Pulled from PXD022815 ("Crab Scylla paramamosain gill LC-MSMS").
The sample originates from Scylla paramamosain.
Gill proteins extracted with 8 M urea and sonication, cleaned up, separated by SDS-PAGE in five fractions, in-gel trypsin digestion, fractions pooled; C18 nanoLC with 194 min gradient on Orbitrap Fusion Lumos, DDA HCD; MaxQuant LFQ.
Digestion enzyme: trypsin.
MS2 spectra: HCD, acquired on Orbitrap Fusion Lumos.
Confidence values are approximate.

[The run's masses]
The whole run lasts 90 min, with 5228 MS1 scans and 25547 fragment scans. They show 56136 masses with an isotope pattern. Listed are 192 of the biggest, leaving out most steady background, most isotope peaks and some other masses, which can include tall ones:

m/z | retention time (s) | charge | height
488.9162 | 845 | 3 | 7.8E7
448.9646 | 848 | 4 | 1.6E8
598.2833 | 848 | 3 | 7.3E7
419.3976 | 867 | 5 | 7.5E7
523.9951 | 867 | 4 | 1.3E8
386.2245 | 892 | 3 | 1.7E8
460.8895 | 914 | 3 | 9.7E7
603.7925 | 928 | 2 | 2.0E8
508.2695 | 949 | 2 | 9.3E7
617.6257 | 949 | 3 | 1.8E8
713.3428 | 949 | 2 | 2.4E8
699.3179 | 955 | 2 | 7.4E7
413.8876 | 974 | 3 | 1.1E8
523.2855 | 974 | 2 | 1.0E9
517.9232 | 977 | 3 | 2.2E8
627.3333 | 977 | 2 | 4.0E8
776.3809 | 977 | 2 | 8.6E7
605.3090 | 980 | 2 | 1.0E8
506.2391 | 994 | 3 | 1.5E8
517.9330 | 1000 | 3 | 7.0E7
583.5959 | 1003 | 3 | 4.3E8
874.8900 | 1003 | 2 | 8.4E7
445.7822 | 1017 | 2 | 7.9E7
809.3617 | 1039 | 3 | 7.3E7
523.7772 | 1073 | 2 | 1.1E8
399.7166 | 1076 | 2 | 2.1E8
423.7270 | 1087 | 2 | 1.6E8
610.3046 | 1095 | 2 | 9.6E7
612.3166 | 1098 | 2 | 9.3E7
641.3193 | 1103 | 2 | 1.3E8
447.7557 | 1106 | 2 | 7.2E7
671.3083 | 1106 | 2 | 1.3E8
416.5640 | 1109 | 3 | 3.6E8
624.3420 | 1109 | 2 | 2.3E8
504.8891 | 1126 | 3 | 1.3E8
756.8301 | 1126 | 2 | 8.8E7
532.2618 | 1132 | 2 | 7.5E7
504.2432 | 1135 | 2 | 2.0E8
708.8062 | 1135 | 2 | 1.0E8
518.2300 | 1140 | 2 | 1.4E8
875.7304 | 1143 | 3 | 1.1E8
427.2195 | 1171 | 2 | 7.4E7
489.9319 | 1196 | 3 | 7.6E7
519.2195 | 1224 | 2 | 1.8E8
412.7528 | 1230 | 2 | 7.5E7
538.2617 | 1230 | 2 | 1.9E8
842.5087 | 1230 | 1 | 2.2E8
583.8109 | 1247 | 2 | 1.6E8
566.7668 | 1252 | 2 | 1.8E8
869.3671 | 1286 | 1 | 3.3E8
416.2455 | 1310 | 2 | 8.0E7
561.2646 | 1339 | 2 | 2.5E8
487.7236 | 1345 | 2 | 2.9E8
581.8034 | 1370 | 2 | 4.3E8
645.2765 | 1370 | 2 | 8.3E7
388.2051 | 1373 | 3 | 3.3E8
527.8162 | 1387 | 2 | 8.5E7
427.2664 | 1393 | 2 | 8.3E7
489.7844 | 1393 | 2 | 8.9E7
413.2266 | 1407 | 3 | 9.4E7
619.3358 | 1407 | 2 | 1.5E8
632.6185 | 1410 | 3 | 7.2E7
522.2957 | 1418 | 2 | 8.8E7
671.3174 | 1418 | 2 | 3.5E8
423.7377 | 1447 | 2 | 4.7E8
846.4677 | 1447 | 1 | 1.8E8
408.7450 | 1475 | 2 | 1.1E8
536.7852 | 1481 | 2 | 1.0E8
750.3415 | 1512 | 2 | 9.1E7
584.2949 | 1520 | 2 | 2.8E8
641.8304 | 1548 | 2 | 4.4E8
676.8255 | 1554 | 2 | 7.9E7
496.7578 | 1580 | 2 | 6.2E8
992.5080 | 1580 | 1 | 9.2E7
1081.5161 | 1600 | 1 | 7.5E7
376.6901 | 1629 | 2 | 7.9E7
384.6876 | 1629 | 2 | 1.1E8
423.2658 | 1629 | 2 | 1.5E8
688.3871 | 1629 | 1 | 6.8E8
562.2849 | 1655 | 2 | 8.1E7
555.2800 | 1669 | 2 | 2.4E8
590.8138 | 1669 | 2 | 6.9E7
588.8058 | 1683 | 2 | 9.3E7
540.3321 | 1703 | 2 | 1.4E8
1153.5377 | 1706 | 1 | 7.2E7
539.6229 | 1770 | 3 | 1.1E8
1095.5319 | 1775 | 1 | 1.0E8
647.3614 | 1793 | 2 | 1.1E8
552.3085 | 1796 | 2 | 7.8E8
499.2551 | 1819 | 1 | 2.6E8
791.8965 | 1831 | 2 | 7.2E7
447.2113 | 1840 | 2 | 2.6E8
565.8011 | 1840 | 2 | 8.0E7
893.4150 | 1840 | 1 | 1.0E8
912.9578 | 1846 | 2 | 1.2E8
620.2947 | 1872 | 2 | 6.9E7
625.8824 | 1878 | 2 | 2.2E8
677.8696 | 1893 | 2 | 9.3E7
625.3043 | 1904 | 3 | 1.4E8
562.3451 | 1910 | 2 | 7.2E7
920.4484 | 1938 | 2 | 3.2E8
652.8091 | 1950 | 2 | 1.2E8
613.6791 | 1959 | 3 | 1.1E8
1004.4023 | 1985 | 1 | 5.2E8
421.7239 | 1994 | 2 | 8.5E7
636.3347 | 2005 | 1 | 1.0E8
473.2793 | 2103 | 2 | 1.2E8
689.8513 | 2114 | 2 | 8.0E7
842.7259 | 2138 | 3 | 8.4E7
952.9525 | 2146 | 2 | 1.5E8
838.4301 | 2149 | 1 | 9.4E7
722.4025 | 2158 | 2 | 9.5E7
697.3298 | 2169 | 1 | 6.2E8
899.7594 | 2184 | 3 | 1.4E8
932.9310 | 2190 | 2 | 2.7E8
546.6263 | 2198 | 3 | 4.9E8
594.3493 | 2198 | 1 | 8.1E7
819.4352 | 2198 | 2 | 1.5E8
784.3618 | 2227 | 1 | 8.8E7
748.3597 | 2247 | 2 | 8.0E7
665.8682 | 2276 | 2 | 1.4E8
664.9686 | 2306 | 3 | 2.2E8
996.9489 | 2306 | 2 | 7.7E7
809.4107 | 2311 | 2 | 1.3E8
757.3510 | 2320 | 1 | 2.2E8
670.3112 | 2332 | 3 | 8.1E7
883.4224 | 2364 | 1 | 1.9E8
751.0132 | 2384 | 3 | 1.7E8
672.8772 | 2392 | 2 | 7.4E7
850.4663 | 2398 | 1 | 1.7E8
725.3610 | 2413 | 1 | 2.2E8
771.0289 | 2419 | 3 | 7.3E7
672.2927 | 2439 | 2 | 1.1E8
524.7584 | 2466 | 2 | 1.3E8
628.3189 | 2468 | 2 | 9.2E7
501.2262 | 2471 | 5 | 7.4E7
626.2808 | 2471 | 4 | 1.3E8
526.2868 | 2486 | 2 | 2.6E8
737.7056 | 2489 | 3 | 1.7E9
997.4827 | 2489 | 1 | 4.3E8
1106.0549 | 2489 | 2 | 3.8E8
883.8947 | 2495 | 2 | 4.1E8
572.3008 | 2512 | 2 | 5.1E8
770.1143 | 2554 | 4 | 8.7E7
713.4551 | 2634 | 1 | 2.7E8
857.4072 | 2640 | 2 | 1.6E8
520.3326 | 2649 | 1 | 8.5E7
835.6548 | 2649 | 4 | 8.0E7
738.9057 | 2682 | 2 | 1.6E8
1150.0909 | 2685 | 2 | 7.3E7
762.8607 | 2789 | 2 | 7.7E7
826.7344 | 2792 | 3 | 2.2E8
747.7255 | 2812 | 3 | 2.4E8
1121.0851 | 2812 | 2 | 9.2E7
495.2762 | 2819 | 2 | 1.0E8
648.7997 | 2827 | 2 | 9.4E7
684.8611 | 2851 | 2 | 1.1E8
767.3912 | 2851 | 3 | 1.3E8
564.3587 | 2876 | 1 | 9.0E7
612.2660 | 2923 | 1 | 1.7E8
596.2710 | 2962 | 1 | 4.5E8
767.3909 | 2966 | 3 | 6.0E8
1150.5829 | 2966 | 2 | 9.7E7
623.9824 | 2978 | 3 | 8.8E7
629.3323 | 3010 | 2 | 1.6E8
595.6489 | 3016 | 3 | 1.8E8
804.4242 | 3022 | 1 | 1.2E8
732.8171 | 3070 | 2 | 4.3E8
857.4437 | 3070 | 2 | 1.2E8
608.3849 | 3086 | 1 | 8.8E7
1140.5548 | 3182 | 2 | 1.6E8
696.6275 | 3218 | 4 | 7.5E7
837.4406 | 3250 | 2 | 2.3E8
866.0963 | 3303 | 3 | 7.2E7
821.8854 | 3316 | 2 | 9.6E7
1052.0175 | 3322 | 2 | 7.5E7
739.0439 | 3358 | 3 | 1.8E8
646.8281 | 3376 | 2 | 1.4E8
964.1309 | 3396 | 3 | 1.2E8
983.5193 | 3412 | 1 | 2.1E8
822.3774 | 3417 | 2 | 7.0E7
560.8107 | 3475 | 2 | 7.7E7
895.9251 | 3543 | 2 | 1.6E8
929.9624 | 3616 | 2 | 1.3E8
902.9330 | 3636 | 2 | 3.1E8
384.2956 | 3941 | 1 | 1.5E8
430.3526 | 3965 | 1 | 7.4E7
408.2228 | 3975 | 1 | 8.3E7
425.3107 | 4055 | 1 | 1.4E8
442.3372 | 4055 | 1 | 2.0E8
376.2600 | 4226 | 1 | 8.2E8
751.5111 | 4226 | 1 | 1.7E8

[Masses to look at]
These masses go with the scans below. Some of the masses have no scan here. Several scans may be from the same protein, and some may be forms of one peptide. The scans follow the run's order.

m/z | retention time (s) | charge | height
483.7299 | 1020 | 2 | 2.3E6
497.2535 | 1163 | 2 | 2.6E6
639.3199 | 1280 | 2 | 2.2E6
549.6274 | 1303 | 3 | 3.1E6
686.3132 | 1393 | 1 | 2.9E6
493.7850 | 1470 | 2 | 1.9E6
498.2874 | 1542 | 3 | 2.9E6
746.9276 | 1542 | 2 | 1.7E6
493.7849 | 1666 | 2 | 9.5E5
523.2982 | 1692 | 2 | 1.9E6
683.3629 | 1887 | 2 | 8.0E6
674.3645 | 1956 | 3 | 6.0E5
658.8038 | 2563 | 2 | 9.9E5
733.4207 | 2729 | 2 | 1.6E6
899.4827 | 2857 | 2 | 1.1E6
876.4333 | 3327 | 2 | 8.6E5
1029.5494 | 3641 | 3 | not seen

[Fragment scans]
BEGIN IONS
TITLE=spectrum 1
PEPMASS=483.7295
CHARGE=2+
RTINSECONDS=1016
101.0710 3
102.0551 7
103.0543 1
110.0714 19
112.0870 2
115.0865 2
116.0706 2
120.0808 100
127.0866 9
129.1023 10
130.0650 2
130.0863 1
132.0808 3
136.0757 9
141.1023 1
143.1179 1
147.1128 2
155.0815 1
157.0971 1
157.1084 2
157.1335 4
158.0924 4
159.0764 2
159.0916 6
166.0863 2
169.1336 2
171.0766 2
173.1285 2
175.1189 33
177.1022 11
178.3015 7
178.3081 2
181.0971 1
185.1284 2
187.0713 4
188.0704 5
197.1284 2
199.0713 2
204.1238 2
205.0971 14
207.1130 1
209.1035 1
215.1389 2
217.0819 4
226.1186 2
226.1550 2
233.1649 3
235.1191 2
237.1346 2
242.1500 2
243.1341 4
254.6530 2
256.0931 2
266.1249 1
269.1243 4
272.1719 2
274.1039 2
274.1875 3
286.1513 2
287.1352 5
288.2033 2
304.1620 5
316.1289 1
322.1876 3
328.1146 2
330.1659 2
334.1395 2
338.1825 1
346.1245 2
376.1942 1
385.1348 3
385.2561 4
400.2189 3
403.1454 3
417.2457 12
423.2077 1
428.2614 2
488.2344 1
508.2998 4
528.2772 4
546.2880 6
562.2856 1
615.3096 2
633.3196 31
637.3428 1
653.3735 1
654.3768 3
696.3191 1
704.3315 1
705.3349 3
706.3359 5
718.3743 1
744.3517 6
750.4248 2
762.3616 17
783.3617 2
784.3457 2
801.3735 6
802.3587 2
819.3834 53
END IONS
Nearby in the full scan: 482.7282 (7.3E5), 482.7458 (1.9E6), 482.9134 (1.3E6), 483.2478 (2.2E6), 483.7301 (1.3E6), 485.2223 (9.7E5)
Assignments:
- 102.06: Imm-E
- 112.09: Imm-R-NH3
- 120.08: Imm-F
- 157.11: y(1)-H2O
- 158.09: y(1)-NH3
- 159.08: int(GE-CO)
- 175.12: y(1)
- 177.10: a(2)
- 187.07: int(GE)
- 199.07: int(ES-H2O)
- 205.10: b(2)
- 215.14: int(EI-CO)
- 217.08: int(ES)
- 243.13: int(EI)
- 256.09: int(GES-H2O)
- 274.10: int(GES)
- 286.15: y(2)-H2O
- 287.14: y(2)-NH3
- 304.16: y(2)
- 316.13: b(3)-H2O
- 328.11: int(ESE-H2O)
- 330.17: int(SEI)
- 334.14: b(3)
- 346.12: int(ESE)
- 400.22: y(3)-NH3
- 403.15: int(GESE)
- 417.25: y(3)
- 528.28: y(4)-H2O
- 546.29: y(4)
- 615.31: y(5)-H2O
- 633.32: y(5)
- 744.35: y(6)-H2O
- 762.36: y(6)
- 801.37: y(7)-H2O
- 802.36: y(7)-NH3
- 819.38: y(7)
Best candidate: FGESEIER
Confidence: 99%
Source protein: Mitochondrial-processing peptidase subunit beta (O3P69_004166, A0AAW0UGF3)

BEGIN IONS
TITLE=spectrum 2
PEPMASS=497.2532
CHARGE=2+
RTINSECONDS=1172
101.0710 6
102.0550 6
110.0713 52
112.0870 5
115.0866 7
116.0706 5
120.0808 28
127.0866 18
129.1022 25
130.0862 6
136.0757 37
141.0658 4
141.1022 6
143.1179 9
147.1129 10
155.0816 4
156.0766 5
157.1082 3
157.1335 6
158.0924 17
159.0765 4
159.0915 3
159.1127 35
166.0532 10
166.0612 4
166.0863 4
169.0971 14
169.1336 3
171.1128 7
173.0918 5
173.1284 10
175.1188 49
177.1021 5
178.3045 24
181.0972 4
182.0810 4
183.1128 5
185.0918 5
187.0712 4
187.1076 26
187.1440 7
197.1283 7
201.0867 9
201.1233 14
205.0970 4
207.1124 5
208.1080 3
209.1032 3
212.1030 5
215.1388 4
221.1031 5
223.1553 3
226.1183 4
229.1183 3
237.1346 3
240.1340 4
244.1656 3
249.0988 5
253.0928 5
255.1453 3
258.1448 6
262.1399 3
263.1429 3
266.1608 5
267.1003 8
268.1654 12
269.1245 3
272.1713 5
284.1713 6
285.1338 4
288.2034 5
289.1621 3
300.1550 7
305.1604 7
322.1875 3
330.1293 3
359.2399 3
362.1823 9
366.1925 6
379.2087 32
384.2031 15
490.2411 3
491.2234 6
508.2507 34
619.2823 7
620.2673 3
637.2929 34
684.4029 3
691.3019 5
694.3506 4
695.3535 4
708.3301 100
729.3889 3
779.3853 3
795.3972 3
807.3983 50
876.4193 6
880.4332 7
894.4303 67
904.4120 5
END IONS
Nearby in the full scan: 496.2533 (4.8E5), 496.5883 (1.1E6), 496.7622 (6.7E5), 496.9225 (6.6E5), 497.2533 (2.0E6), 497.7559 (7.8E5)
Assignments:
- 102.06: Imm-E
- 112.09: Imm-R-NH3
- 120.08: Imm-F
- 143.12: int(VA-CO)
- 157.11: y(1)-H2O
- 158.09: y(1)-NH3
- 159.08: int(EG-CO)
- 159.11: a(2)
- 169.10: b(2)-H2O
- 171.11: int(VA)
- 173.09: int(AE-CO)
- 175.12: y(1)
- 177.10: int(GF-CO)
- 187.07: int(EG)
- 187.11: b(2)
- 201.09: int(AE)
- 205.10: int(GF)
- 240.13: int(SVA-H2O)
- 258.14: int(SVA)
- 268.17: b(3)-H2O
- 300.16: int(VAE)
- 305.16: y(2)-NH3
- 322.19: y(2)
- 330.13: int(AEE)
- 362.18: y(3)-NH3
- 379.21: y(3)
- 490.24: y(4)-H2O
- 491.22: y(4)-NH3
- 508.25: y(4)
- 619.28: y(5)-H2O
- 620.27: y(5)-NH3
- 637.29: y(5)
- 691.30: y(6)-NH3
- 708.33: y(6)
- 807.40: y(7)
- 876.42: y(8)-H2O
- 894.43: y(8)
Best candidate: VSVAEEGFR
Confidence: 99%
Source protein: Phosphate carrier protein, mitochondrial (O3P69_008000, A0AAW0T008)

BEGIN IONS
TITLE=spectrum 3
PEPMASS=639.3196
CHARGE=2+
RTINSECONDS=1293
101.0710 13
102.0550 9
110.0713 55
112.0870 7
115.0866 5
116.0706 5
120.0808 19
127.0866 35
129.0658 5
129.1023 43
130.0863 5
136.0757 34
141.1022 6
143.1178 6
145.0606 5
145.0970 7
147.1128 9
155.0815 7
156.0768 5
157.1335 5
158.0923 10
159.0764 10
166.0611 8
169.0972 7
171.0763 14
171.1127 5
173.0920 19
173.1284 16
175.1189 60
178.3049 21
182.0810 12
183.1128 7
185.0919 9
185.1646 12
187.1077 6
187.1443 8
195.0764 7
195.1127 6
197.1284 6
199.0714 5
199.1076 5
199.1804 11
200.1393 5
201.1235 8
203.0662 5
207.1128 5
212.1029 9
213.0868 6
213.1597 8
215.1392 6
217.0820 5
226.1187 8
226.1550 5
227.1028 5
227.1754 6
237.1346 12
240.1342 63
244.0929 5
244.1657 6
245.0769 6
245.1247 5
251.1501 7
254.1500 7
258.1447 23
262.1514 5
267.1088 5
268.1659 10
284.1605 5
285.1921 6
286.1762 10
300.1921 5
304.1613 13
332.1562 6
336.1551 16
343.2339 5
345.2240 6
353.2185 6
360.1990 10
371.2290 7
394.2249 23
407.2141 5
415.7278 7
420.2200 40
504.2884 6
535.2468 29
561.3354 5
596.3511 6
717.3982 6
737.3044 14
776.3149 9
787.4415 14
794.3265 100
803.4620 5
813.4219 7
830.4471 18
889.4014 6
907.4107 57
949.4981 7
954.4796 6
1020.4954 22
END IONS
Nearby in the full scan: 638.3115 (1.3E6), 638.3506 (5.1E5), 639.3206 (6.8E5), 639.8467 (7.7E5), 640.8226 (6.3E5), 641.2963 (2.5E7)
Assignments:
- 112.09: Imm-R-NH3
- 158.09: y(1)-NH3
- 159.08: b(2)
- 175.12: y(1)
- 240.13: b(3)-H2O
- 245.12: y(2)-NH3
- 258.14: b(3)
- 262.15: y(2)
- 300.19: int(SVL)
- 332.16: y(3)-NH3
- 343.23: a(4)
- 353.22: b(4)-H2O
- 371.23: b(4)
- 420.22: y(4)
- 535.25: y(5)
- 737.30: y(7)
- 776.31: y(8)-H2O
- 794.33: y(8)
- 889.40: y(9)-H2O
- 907.41: y(9)
- 1020.50: y(10)
Best candidate: ASVLLGSDDASSR
Confidence: 99%
Source protein: Ig-like domain-containing protein (O3P69_007662, A0AAW0UWQ2)

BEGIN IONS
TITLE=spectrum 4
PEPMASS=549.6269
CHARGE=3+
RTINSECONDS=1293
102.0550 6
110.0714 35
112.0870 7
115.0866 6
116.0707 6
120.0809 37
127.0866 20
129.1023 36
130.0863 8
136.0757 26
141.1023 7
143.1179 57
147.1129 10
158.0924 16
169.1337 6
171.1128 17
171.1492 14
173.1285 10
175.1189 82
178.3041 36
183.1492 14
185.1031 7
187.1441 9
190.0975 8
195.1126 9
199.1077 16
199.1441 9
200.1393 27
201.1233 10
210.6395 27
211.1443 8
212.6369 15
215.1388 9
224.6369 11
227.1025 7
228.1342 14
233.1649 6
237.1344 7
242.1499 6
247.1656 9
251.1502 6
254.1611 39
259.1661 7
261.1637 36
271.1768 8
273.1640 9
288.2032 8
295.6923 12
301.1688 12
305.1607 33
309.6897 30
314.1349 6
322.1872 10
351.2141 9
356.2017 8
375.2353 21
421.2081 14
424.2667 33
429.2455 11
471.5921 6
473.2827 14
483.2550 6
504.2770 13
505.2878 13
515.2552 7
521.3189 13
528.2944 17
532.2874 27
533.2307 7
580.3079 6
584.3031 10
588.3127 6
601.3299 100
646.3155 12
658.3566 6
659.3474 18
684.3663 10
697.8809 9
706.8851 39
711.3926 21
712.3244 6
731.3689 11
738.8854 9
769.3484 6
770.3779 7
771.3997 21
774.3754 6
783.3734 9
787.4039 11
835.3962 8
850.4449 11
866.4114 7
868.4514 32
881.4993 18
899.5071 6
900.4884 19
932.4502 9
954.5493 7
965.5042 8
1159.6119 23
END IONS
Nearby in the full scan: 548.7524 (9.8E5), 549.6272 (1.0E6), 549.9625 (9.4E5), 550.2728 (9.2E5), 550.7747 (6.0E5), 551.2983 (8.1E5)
Assignments:
- 102.06: Imm-E
- 112.09: Imm-R-NH3
- 143.12: a(2)
- 158.09: y(1)-NH3
- 171.11: b(2)
- 175.12: y(1)
- 212.64: b(4)^2+
- 261.16: b(5)^2+
- 271.18: y(2)-NH3
- 288.20: y(2)
- 301.17: y(5)^2+
- 309.69: b(6)^2+
- 314.13: int(PES)
- 351.21: int(PRP)
- 375.24: y(3)
- 424.27: b(4)
- 483.26: y(9)-CH4SO^2+
- 504.28: y(4)
- 515.26: y(9)^2+
- 521.32: b(5)
- 528.29: precursor-CH4SO^3+
- 584.30: y(5)-NH3
- 601.33: y(5)
- 684.37: y(6)-CH4SO
- 706.89: y(13)-CH4SO^2+
- 738.89: y(13)^2+
- 771.40: y(7)-CH4SO
- 835.40: y(7)
- 868.45: y(8)-CH4SO
- 881.50: b(9)-H2O
- 899.51: b(9)
- 932.45: y(8)
- 965.50: y(9)-CH4SO
- 1159.61: y(11)-CH4SO
Best candidate: GLPRPPPPSM(+15.99)PESLR
Confidence: 99%
Source protein: Phosphate carrier protein, mitochondrial (O3P69_008000, A0AAW0T008)

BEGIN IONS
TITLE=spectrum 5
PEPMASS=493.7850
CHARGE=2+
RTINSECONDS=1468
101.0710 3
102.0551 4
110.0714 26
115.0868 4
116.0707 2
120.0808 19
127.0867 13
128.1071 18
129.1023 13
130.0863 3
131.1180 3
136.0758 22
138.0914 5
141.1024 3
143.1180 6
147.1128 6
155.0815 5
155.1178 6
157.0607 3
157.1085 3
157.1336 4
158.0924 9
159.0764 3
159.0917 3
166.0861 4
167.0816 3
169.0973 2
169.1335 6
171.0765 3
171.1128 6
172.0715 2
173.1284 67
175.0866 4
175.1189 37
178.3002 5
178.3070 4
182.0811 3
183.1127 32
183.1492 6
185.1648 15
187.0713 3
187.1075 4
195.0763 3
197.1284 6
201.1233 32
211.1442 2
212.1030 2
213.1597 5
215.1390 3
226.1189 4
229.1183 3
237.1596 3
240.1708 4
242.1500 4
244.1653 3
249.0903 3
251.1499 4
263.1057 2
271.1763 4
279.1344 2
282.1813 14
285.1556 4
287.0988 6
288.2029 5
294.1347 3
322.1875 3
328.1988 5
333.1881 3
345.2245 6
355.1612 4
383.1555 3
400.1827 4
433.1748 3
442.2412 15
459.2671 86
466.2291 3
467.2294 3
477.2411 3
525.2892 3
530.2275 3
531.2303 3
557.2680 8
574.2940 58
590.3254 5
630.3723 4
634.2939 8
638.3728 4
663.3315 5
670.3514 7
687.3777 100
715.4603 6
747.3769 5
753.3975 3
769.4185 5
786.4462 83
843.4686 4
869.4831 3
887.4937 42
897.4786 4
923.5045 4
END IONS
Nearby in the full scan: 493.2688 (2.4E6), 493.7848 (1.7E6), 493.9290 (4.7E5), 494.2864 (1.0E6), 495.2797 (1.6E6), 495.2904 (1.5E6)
Assignments:
- 143.12: int(GL-CO)
- 157.11: y(1)-H2O
- 158.09: y(1)-NH3
- 171.11: int(GL)
- 172.07: int(NG)
- 173.13: a(2)
- 175.12: y(1)
- 183.11: b(2)-H2O
- 185.16: int(VL-CO)
- 201.12: b(2)
- 213.16: int(VL)
- 229.12: int(LD)
- 271.18: y(2)-NH3
- 279.13: y(5)-NH3^2+
- 282.18: b(3)-H2O
- 285.16: int(NGL)
- 287.10: int(DNG)
- 288.20: y(2)
- 328.20: y(3)-NH3
- 345.22: y(3)
- 400.18: int(LDNG)
- 442.24: y(4)-NH3
- 459.27: y(4)
- 557.27: y(5)-NH3
- 574.29: y(5)
- 670.35: y(6)-NH3
- 687.38: y(6)
- 769.42: y(7)-NH3
- 786.45: y(7)
- 869.48: y(8)-H2O
- 887.49: y(8)
Best candidate: VTVLDNGLR
Confidence: 99%
Source protein: Mitochondrial-processing peptidase subunit beta (O3P69_004166, A0AAW0UGF3)

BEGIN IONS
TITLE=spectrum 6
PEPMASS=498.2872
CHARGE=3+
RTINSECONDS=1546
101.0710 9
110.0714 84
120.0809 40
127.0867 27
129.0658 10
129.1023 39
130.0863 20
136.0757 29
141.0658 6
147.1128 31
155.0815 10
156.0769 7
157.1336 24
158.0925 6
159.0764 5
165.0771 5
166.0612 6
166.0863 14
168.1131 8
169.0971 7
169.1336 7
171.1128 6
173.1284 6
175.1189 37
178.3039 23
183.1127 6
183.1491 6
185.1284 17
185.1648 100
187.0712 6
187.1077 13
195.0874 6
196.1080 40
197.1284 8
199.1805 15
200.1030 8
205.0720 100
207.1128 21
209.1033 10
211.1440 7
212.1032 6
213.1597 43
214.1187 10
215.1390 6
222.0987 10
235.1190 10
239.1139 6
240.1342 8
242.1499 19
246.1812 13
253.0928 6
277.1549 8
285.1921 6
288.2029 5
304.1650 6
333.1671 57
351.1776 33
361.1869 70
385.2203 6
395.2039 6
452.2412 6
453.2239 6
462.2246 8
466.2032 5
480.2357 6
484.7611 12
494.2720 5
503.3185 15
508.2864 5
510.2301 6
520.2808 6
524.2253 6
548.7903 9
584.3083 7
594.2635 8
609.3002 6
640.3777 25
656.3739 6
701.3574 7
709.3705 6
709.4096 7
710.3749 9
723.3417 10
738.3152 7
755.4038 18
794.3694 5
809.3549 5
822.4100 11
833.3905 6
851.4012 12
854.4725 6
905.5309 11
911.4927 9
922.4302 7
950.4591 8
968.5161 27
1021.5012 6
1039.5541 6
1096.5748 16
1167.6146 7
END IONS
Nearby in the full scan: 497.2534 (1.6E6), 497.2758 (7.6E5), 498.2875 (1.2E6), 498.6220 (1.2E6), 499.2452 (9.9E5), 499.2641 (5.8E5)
Assignments:
- 110.07: Imm-H
- 129.10: y(1)-H2O
- 130.09: y(1)-NH3
- 147.11: y(1)
- 185.16: a(2)
- 200.10: int(AGA)
- 213.16: b(2)
- 214.12: int(GGV)
- 215.14: y(4)-NH3^2+
- 242.15: int(LAG)
- 246.18: y(2)
- 395.20: int(HGSL)
- 484.76: y(10)^2+
- 503.32: y(5)
- 520.28: y(11)^2+
- 548.79: y(12)^2+
- 584.31: y(13)^2+
- 640.38: y(6)
- 755.40: y(7)
- 854.47: y(8)
- 911.49: y(9)
- 968.52: y(10)
- 1039.55: y(11)
- 1096.57: y(12)
- 1167.61: y(13)
Best candidate: IVLAGAGGVDHGSLVK
Confidence: 99%
Source protein: Mitochondrial-processing peptidase subunit beta (O3P69_004166, A0AAW0UGF3)

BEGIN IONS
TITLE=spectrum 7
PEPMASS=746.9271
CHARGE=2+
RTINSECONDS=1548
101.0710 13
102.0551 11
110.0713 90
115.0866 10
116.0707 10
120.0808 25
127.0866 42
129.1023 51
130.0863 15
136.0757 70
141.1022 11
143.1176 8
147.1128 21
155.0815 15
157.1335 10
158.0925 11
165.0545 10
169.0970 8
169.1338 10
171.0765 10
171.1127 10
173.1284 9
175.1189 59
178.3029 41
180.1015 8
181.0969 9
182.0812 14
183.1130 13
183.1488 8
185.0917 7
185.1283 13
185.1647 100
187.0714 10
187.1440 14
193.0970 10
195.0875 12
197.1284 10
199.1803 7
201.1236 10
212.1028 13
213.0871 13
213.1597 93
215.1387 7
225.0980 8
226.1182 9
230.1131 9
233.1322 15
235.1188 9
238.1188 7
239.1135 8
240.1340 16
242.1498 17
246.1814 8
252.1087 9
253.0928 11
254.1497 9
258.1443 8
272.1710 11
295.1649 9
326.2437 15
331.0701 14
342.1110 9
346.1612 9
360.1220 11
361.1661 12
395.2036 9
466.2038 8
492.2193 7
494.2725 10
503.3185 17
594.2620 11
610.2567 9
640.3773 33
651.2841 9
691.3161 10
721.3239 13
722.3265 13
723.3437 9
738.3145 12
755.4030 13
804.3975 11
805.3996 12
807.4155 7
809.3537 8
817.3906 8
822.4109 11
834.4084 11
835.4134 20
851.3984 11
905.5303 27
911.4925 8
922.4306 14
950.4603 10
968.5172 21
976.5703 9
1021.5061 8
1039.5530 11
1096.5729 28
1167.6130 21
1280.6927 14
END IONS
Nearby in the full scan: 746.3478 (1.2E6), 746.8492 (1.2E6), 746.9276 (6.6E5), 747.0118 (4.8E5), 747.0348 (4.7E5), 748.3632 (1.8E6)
The same neutral mass as scan 6, in a different charge state and at about the same time. Recurring here: that scan's y(5), y(6), y(7), y(9), y(10), y(11), y(12) and y(13).
Assignments:
- 110.07: Imm-H
- 129.10: y(1)-H2O
- 130.09: y(1)-NH3
- 147.11: y(1)
- 185.16: a(2)
- 213.16: b(2)
- 240.13: int(GSL-H2O)
- 242.15: int(LAG)
- 246.18: y(2)
- 258.14: int(GSL)
- 326.24: b(3)
- 395.20: int(HGSL)
- 503.32: y(5)
- 640.38: y(6)
- 755.40: y(7)
- 911.49: y(9)
- 968.52: y(10)
- 1039.55: y(11)
- 1096.57: y(12)
- 1167.61: y(13)
- 1280.69: y(14)
Best candidate: IVLAGAGGVDHGSLVK
Confidence: 99%
Source protein: Mitochondrial-processing peptidase subunit beta (O3P69_004166, A0AAW0UGF3)

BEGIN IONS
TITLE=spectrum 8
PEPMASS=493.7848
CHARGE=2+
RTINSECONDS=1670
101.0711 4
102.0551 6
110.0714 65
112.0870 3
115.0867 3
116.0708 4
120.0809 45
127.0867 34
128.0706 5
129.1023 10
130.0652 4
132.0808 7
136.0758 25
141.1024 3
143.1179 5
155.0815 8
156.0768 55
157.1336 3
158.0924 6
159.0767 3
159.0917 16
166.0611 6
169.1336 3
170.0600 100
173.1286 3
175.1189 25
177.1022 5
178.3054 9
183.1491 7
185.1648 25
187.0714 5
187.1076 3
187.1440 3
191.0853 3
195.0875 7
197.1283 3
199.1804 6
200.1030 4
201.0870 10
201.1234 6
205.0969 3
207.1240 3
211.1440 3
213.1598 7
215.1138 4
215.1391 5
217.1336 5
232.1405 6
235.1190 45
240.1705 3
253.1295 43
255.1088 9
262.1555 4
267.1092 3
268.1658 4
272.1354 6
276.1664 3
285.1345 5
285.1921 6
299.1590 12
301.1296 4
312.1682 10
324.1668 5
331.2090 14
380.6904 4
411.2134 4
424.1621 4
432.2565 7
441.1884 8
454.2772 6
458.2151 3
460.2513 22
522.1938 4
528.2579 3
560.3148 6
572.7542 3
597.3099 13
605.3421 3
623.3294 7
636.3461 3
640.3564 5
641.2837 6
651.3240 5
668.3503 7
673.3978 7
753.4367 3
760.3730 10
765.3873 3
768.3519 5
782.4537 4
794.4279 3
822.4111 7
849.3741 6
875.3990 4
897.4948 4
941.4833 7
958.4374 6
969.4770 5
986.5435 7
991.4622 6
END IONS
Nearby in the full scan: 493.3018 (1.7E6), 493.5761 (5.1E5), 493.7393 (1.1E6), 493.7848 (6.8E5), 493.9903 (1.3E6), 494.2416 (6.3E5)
Assignments:
- 101.07: Imm-Q
- 102.06: a(1)
- 112.09: Imm-R-NH3
- 158.09: y(1)-NH3
- 175.12: y(1)
- 201.09: b(2)
- 432.26: y(4)
- 560.31: y(5)
- 673.40: y(6)
Best candidate: EAILQGLSR
Confidence: 85%
Source protein: 2-oxo-4-hydroxy-4-carboxy-5-ureidoimidazoline decarboxylase (O3P69_011517, A0AAW0T759)

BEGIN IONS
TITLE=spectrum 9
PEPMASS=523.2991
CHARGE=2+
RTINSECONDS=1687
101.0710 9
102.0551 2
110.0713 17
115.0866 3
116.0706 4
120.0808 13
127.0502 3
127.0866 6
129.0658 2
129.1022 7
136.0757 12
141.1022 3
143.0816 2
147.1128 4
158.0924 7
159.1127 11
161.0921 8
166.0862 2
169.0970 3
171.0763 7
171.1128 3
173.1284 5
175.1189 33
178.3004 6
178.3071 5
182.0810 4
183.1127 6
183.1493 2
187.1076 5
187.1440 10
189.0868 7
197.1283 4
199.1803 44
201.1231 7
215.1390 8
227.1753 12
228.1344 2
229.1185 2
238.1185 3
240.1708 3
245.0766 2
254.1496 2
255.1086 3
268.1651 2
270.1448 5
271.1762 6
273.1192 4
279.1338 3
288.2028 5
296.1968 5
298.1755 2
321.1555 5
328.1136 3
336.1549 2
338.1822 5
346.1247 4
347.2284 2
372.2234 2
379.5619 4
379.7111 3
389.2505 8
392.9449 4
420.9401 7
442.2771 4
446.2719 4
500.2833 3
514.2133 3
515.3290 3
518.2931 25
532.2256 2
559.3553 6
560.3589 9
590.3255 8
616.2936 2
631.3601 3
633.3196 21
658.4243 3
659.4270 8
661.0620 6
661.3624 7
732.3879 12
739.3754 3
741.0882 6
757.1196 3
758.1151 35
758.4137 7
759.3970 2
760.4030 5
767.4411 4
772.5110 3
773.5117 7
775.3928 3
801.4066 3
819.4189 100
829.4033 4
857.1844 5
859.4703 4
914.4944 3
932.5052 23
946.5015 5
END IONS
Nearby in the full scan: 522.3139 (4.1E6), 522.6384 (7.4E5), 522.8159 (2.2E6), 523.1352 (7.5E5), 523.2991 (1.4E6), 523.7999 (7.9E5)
Assignments:
- 102.06: Imm-E
- 158.09: y(1)-NH3
- 159.11: int(SV-CO)
- 169.10: int(SV-H2O)
- 173.13: int(LS-CO)
- 175.12: y(1)
- 183.11: int(LS-H2O)
- 187.11: int(SV)
- 187.14: int(TI-CO)
- 197.13: int(TI-H2O)
- 199.18: a(2)
- 201.12: int(LS)
- 215.14: int(TI)
- 227.18: b(2)
- 245.08: int(DE)
- 271.18: y(2)-NH3
- 288.20: y(2)
- 296.20: b(3)-H2O
- 328.11: int(DET-H2O)
- 346.12: int(DET)
- 372.22: y(3)-NH3
- 389.25: y(3)
- 500.28: y(4)-H2O
- 518.29: y(4)
- 616.29: y(5)-NH3
- 633.32: y(5)
- 732.39: y(6)
- 801.41: y(7)-H2O
- 819.42: y(7)
- 914.49: y(8)-H2O
- 932.51: y(8)
Best candidate: ILSVDETIR
Confidence: 99%
Source protein: T-complex protein 1 subunit eta (O3P69_009881, A0AAW0SMD2)

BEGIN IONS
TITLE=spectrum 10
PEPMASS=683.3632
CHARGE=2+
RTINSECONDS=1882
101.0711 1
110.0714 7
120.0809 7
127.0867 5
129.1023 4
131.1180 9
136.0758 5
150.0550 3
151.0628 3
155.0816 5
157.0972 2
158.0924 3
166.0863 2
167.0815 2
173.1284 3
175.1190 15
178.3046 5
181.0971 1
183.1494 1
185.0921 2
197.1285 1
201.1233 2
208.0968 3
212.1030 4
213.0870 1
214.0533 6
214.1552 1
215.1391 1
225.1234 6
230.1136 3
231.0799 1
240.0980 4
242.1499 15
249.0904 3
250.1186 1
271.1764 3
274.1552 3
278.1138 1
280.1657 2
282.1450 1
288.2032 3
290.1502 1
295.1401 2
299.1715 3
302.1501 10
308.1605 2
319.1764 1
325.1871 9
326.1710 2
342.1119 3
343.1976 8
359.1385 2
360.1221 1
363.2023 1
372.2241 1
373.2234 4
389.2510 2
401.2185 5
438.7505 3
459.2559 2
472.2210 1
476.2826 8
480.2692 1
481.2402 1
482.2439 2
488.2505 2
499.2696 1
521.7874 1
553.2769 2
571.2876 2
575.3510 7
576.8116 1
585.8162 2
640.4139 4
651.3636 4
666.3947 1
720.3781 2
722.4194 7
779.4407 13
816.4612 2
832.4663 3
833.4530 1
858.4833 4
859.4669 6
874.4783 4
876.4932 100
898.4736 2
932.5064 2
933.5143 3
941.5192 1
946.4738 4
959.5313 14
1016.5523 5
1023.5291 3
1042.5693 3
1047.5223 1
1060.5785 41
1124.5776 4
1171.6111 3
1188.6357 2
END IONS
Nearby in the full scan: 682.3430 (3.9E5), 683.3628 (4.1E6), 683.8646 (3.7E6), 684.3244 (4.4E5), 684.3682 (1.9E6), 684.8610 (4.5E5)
Assignments:
- 101.07: Imm-Q
- 120.08: Imm-F
- 127.09: int(PG-CO)
- 155.08: int(PG)
- 158.09: y(1)-NH3
- 175.12: y(1)
- 197.13: int(TL-H2O)
- 212.10: int(QT-H2O)
- 214.16: a(2)
- 215.14: int(TL)
- 225.12: b(2)-NH3
- 230.11: int(QT)
- 231.08: int(TM(+15.99)-H2O)
- 242.15: b(2)
- 249.09: int(TM(+15.99))
- 271.18: y(2)-NH3
- 288.20: y(2)
- 302.15: int(PGF)
- 325.19: b(3)-H2O
- 326.17: b(3)-NH3
- 343.20: b(3)
- 372.22: y(3)-NH3
- 389.25: y(3)
- 401.22: int(PGFV)
- 438.75: y(8)^2+
- 459.26: y(4)-NH3
- 472.22: b(4)-H2O
- 476.28: y(4)
- 488.25: int(PGFVS)
- 575.35: y(5)
- 651.36: precursor-CH4SO^2+
- 722.42: y(6)
- 779.44: y(7)
- 858.48: y(8)-H2O
- 859.47: y(8)-NH3
- 876.49: y(8)
- 959.53: y(9)-CH4SO
- 1023.53: y(9)
- 1060.58: y(10)-CH4SO
- 1124.58: y(10)
- 1188.64: y(11)-CH4SO
Best candidate: IQTM(+15.99)PGFVSTLR
Confidence: 99%
Source protein: Phosphate carrier protein, mitochondrial (O3P69_008000, A0AAW0T008)

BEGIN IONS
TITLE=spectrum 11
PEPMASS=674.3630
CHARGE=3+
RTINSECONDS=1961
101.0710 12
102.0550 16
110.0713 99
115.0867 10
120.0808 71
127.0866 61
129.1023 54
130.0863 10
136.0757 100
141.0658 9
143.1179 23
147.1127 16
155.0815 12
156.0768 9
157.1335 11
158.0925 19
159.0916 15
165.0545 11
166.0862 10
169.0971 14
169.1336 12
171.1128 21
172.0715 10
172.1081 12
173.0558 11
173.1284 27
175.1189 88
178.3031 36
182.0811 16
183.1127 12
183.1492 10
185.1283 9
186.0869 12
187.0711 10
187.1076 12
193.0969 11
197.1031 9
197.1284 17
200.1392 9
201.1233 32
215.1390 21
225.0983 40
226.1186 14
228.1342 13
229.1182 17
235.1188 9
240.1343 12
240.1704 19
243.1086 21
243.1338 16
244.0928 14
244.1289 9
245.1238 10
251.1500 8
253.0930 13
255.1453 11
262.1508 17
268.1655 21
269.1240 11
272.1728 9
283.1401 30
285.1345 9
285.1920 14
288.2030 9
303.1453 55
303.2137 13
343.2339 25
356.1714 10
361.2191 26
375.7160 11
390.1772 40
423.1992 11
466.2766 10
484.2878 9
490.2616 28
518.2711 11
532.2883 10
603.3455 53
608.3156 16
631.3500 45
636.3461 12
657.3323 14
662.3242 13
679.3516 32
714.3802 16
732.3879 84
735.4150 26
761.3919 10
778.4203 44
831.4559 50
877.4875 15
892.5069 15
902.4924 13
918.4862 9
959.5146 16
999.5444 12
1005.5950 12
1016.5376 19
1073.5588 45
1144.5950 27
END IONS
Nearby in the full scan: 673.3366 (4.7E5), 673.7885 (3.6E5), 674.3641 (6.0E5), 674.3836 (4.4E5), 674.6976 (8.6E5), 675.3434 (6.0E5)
Assignments:
- 102.06: Imm-E
- 110.07: Imm-H
- 157.13: a(2)
- 158.09: y(1)-NH3
- 172.07: int(GGG)
- 172.11: y(3)-H2O^2+
- 175.12: y(1)
- 185.13: b(2)
- 186.09: int(AGG)
- 228.13: int(VAG)
- 243.11: int(AGGG)
- 245.12: y(2)-NH3
- 262.15: y(2)
- 361.22: y(3)
- 423.20: int(HDAV)
- 490.26: y(4)
- 603.35: y(5)
- 608.32: b(5)
- 636.35: b(14)-H2O^2+
- 662.32: b(6)-NH3
- 679.35: b(6)
- 714.38: y(6)-H2O
- 732.39: y(6)
- 761.39: b(7)-NH3
- 778.42: b(7)
- 831.46: y(7)
- 877.49: b(8)
- 902.49: y(8)
- 959.51: y(9)
- 1016.54: y(10)
- 1073.56: y(11)
- 1144.60: y(12)
Best candidate: ALK(+43.01)HDAVVAGGGAVELEVSR
Confidence: 85%
Other candidates: (+43.01)-ALKHDAVVAGGGAVELEVSR (5%)
The fragments leave the site open.
Source protein: T-complex protein 1 subunit eta (O3P69_009881, A0AAW0SMD2)

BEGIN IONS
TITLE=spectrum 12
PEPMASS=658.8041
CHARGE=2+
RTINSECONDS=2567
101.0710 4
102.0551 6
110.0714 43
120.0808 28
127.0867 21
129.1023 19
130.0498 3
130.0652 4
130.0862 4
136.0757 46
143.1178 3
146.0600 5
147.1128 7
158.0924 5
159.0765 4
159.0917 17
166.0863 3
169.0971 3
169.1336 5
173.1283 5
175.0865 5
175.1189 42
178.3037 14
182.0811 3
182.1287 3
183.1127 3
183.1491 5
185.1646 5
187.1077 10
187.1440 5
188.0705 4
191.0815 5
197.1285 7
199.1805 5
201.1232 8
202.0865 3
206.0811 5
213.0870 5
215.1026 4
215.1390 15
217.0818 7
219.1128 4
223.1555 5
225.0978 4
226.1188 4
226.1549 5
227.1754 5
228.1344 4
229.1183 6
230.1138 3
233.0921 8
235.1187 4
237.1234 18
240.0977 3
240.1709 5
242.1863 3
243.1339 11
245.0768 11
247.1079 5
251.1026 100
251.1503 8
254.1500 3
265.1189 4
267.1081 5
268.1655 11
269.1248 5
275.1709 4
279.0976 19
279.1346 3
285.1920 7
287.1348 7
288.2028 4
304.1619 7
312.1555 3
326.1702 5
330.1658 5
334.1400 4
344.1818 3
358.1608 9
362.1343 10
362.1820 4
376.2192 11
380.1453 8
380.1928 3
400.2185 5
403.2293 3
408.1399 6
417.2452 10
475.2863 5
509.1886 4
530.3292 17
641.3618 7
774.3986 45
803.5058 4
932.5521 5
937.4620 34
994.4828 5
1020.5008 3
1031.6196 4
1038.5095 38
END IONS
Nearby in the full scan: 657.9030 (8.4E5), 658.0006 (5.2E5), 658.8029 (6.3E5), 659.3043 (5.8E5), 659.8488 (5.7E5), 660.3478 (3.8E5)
Assignments:
- 102.06: Imm-E
- 136.08: Imm-Y
- 158.09: y(1)-NH3
- 175.12: y(1)
- 199.18: int(LL-CO)
- 215.14: int(EL-CO)
- 217.08: int(DE-CO)
- 227.18: int(LL)
- 237.12: int(YT-CO)
- 243.13: int(EL)
- 245.08: int(DE)
- 247.11: int(YT-H2O)
- 251.10: a(2)
- 265.12: int(YT)
- 279.10: b(2)
- 287.13: y(2)-NH3
- 304.16: y(2)
- 358.16: int(DEL)
- 362.13: b(3)-H2O
- 380.15: b(3)
- 400.22: y(3)-NH3
- 408.14: int(YDE)
- 417.25: y(3)
- 509.19: int(TYDE)
- 530.33: y(4)
- 641.36: y(5)-H2O
- 774.40: y(6)
- 937.46: y(7)
- 1020.50: y(8)-H2O
- 1038.51: y(8)
Best candidate: DYTYDELLER
Confidence: 99%
Source protein: Eukaryotic translation initiation factor 2 subunit 2 (O3P69_008432, A0AAW0SJQ6)

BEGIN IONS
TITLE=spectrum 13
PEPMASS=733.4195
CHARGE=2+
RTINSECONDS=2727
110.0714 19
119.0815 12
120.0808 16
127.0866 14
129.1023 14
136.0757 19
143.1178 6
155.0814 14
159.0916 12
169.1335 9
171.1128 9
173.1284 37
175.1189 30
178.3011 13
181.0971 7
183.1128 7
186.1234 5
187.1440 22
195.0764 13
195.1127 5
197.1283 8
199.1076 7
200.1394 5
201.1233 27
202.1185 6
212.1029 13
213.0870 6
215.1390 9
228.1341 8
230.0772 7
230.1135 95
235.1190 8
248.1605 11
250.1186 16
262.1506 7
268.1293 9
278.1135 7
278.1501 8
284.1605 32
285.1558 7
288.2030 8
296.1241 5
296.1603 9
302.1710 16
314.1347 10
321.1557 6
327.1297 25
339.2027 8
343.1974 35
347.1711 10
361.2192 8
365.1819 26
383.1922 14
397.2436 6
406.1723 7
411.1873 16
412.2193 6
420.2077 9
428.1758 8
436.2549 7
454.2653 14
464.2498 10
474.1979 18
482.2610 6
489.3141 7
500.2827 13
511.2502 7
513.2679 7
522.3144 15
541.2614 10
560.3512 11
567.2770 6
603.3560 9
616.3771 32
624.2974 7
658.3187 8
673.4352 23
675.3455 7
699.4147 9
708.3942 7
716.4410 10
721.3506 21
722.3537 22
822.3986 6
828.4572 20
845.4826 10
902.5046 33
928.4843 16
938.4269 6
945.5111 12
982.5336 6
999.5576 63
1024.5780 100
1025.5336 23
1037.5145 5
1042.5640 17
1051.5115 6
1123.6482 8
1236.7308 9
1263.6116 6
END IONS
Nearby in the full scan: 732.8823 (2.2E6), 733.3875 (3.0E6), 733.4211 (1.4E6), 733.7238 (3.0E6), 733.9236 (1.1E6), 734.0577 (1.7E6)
Assignments:
- 175.12: y(1)
- 202.12: a(2)
- 212.10: b(2)-H2O
- 213.09: b(2)-NH3
- 230.11: b(2)
- 288.20: y(2)
- 296.12: int(PDT-H2O)
- 314.13: int(PDT)
- 343.20: b(3)
- 428.18: int(PDTN)
- 541.26: int(PDTNI)
- 616.38: y(5)
- 624.30: int(PVPDTN)
- 828.46: y(7)
- 1024.58: y(9)
- 1123.65: y(10)
- 1236.73: y(11)
Best candidate: TQLVPVPDTNIIR
Confidence: 99%
Source protein: Ig-like domain-containing protein (O3P69_007662, A0AAW0UWQ2)

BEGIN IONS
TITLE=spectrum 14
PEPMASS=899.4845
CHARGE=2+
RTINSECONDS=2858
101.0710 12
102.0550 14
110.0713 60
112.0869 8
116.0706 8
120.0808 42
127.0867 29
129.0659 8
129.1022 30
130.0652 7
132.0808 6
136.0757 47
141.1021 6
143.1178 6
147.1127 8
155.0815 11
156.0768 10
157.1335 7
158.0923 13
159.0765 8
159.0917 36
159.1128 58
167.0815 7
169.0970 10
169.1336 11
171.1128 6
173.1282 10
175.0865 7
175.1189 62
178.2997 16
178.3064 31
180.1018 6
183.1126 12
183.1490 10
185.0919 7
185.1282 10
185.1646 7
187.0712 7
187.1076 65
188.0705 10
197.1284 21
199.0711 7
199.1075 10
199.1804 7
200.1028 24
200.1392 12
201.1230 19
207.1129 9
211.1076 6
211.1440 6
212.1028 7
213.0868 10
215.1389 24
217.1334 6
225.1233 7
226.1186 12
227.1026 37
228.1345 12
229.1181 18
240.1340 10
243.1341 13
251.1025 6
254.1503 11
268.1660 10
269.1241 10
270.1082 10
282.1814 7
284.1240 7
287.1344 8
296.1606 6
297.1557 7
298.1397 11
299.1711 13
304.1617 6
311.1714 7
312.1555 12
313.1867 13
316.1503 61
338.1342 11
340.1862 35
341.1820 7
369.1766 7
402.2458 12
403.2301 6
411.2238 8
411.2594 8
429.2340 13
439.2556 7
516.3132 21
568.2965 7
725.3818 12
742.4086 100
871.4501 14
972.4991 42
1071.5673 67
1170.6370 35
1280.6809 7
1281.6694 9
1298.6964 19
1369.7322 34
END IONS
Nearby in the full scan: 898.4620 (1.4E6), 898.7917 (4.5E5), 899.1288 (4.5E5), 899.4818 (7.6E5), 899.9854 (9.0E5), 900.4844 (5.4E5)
Assignments:
- 101.07: Imm-Q
- 102.06: Imm-E
- 112.09: Imm-R-NH3
- 157.13: int(IA-CO)
- 158.09: y(1)-NH3
- 159.11: a(2)
- 169.10: b(2)-H2O
- 173.13: int(VT-CO)
- 175.12: y(1)
- 183.11: int(VT-H2O)
- 185.13: int(IA)
- 187.11: b(2)
- 199.11: int(EP-CO)
- 200.10: int(AQ)
- 200.14: int(QV-CO)
- 201.12: int(VT)
- 211.11: int(VE-H2O)
- 215.14: int(EI-CO)
- 225.12: int(EI-H2O)
- 227.10: int(EP)
- 228.13: int(QV)
- 229.12: int(VE)
- 243.13: int(EI)
- 287.13: y(2)-NH3
- 298.14: b(3)-H2O
- 299.17: int(AQV)
- 304.16: y(2)
- 313.19: int(IAQ)
- 316.15: b(3)
- 340.19: int(PEL)
- 403.23: y(3)
- 411.22: b(4)-H2O
- 429.23: b(4)
- 439.26: int(PELV)
- 516.31: y(4)
- 568.30: int(PELVE)
- 725.38: y(6)-NH3
- 742.41: y(6)
- 871.45: y(7)
- 972.50: y(8)
- 1071.57: y(9)
- 1170.64: y(10)
- 1280.68: y(11)-H2O
- 1281.67: y(11)-NH3
- 1298.70: y(11)
- 1369.73: y(12)
Best candidate: SVEIAQVVTEPELVER
Confidence: 99%
Source protein: Sec16 Sec23-binding domain-containing protein (O3P69_001713, A0AAW0V3A1)

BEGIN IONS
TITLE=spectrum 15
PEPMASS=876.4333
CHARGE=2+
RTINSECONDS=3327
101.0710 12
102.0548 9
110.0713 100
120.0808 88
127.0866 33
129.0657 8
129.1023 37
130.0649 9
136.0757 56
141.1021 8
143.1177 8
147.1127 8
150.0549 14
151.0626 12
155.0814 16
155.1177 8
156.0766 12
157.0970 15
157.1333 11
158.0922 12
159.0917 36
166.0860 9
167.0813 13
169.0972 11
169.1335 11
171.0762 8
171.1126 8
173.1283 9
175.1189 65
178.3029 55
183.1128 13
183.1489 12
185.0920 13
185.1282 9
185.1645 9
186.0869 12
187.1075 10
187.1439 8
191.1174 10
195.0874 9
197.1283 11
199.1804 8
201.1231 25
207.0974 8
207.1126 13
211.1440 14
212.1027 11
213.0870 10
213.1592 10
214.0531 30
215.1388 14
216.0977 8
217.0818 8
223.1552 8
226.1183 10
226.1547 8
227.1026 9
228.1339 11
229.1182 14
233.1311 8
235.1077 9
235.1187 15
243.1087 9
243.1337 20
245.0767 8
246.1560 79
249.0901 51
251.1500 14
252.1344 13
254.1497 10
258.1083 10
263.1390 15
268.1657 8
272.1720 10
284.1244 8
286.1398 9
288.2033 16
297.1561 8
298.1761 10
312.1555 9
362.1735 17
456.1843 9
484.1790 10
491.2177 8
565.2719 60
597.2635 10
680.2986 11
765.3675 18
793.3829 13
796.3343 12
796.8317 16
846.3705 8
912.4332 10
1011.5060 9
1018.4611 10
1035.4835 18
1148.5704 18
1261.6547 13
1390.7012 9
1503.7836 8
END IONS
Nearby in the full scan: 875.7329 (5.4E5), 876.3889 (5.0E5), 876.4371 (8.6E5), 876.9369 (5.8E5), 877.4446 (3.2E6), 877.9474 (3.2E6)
Assignments:
- 101.07: Imm-Q
- 102.05: Imm-E
- 120.08: Imm-F
- 158.09: y(1)-NH3
- 175.12: y(1)
- 185.09: b(2)-CH4SO
- 246.16: y(2)
- 249.09: b(2)
- 286.14: int(LDG)
- 298.18: b(3)-CH4SO
- 362.17: b(3)
- 491.22: b(4)
- 565.27: y(5)
- 680.30: y(6)
- 793.38: y(7)
- 1018.46: y(9)-NH3
- 1035.48: y(9)
- 1148.57: y(10)
- 1261.65: y(11)
- 1390.70: y(12)
- 1503.78: y(13)
Best candidate: TM(+15.99)LELINQLDGFDAR
Confidence: 99%
Source protein: 26S proteasome regulatory subunit 7 (O3P69_009483, A0AAW0SV69)

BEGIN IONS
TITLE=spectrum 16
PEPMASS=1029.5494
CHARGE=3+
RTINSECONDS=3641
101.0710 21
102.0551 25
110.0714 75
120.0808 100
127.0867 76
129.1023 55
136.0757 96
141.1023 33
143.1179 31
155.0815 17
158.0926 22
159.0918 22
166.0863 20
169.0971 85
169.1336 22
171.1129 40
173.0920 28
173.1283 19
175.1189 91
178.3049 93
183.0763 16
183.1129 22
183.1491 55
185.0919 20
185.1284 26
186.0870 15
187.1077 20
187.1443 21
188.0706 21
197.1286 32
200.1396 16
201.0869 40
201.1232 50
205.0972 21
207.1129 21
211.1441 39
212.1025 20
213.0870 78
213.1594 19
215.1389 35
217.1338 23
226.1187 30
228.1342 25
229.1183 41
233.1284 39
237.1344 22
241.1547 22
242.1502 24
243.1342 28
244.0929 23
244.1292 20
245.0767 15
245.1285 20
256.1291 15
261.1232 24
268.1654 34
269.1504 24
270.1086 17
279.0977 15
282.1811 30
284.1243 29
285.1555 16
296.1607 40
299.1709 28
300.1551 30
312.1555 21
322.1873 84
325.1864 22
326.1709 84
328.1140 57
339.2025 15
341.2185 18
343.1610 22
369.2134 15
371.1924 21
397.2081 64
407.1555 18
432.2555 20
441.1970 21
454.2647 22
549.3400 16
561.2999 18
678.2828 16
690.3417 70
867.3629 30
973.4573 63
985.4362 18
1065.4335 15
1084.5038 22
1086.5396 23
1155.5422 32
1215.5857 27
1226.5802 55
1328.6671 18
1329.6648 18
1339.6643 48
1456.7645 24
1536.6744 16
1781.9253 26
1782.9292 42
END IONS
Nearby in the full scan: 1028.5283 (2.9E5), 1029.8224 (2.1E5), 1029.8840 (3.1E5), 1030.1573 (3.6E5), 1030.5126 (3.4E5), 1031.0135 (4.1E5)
Assignments:
- 102.06: a(1)
- 158.09: y(1)-NH3
- 173.09: a(2)
- 175.12: y(1)
- 183.08: b(2)-H2O
- 201.09: b(2)
- 296.16: b(3)-H2O
- 371.19: b(4)
- 432.26: y(4)
- 561.30: y(5)
- 690.34: y(6)
- 973.46: y(9)
- 1086.54: y(10)
- 1215.59: y(11)
- 1328.67: y(12)
- 1329.66: y(12) 13C
- 1456.76: y(13)
- 1781.93: y(16)
- 1782.93: y(16) 13C
Best candidate: EALGLPAIDPDLVPLDKIELPADEELGSR at M+1
Confidence: 90%
Source protein: NADH dehydrogenase [ubiquinone] 1 beta subcomplex subunit 11, mitochondrial (O3P69_005733, A0AAW0UAH0)

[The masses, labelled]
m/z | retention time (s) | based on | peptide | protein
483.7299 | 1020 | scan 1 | FGESEIER | Mitochondrial-processing peptidase subunit beta (A0AAW0UGF3)
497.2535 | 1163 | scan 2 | VSVAEEGFR | Phosphate carrier protein, mitochondrial (A0AAW0T008)
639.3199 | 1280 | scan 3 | ASVLLGSDDASSR | Ig-like domain-containing protein (A0AAW0UWQ2)
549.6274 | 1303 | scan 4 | GLPRPPPPSM(+15.99)PESLR | Phosphate carrier protein, mitochondrial (A0AAW0T008)
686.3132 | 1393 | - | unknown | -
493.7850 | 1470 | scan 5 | VTVLDNGLR | Mitochondrial-processing peptidase subunit beta (A0AAW0UGF3)
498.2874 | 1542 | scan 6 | IVLAGAGGVDHGSLVK | Mitochondrial-processing peptidase subunit beta (A0AAW0UGF3)
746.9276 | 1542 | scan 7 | IVLAGAGGVDHGSLVK | Mitochondrial-processing peptidase subunit beta (A0AAW0UGF3)
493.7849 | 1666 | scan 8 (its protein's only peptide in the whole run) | EAILQGLSR | 2-oxo-4-hydroxy-4-carboxy-5-ureidoimidazoline decarboxylase (A0AAW0T759) (rests on one peptide)
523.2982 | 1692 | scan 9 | ILSVDETIR | T-complex protein 1 subunit eta (A0AAW0SMD2)
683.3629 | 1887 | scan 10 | IQTM(+15.99)PGFVSTLR | Phosphate carrier protein, mitochondrial (A0AAW0T008)
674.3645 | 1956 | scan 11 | ALK(+43.01)HDAVVAGGGAVELEVSR (site uncertain) | T-complex protein 1 subunit eta (A0AAW0SMD2)
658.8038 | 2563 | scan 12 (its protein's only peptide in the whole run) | DYTYDELLER | Eukaryotic translation initiation factor 2 subunit 2 (A0AAW0SJQ6) (rests on one peptide)
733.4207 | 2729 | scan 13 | TQLVPVPDTNIIR | Ig-like domain-containing protein (A0AAW0UWQ2)
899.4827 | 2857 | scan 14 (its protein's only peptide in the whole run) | SVEIAQVVTEPELVER | Sec16 Sec23-binding domain-containing protein (A0AAW0V3A1) (rests on one peptide)
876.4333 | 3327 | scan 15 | TM(+15.99)LELINQLDGFDAR | 26S proteasome regulatory subunit 7 (A0AAW0SV69)
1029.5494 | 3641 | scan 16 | EALGLPAIDPDLVPLDKIELPADEELGSR at M+1 | NADH dehydrogenase [ubiquinone] 1 beta subcomplex subunit 11, mitochondrial (A0AAW0UAH0)

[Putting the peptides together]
- Scans 1, 5, 6 and 7: 3 peptides of Mitochondrial-processing peptidase subunit beta (O3P69_004166, A0AAW0UGF3). These scans cover residues 48-56, 154-161 and 227-242 of its 461 residues.
- Scans 2, 4 and 10: 3 peptides of Phosphate carrier protein, mitochondrial (O3P69_008000, A0AAW0T008). These scans cover residues 97-105, 178-189 and 329-343 of its 351 residues.
- Scans 3 and 13: 2 peptides of Ig-like domain-containing protein (O3P69_007662, A0AAW0UWQ2). These scans cover residues 166-178 and 1308-1320 of its 1372 residues.
- Scans 9 and 11: 2 peptides of T-complex protein 1 subunit eta (O3P69_009881, A0AAW0SMD2). These scans cover residues 398-417 and 512-520 of its 541 residues.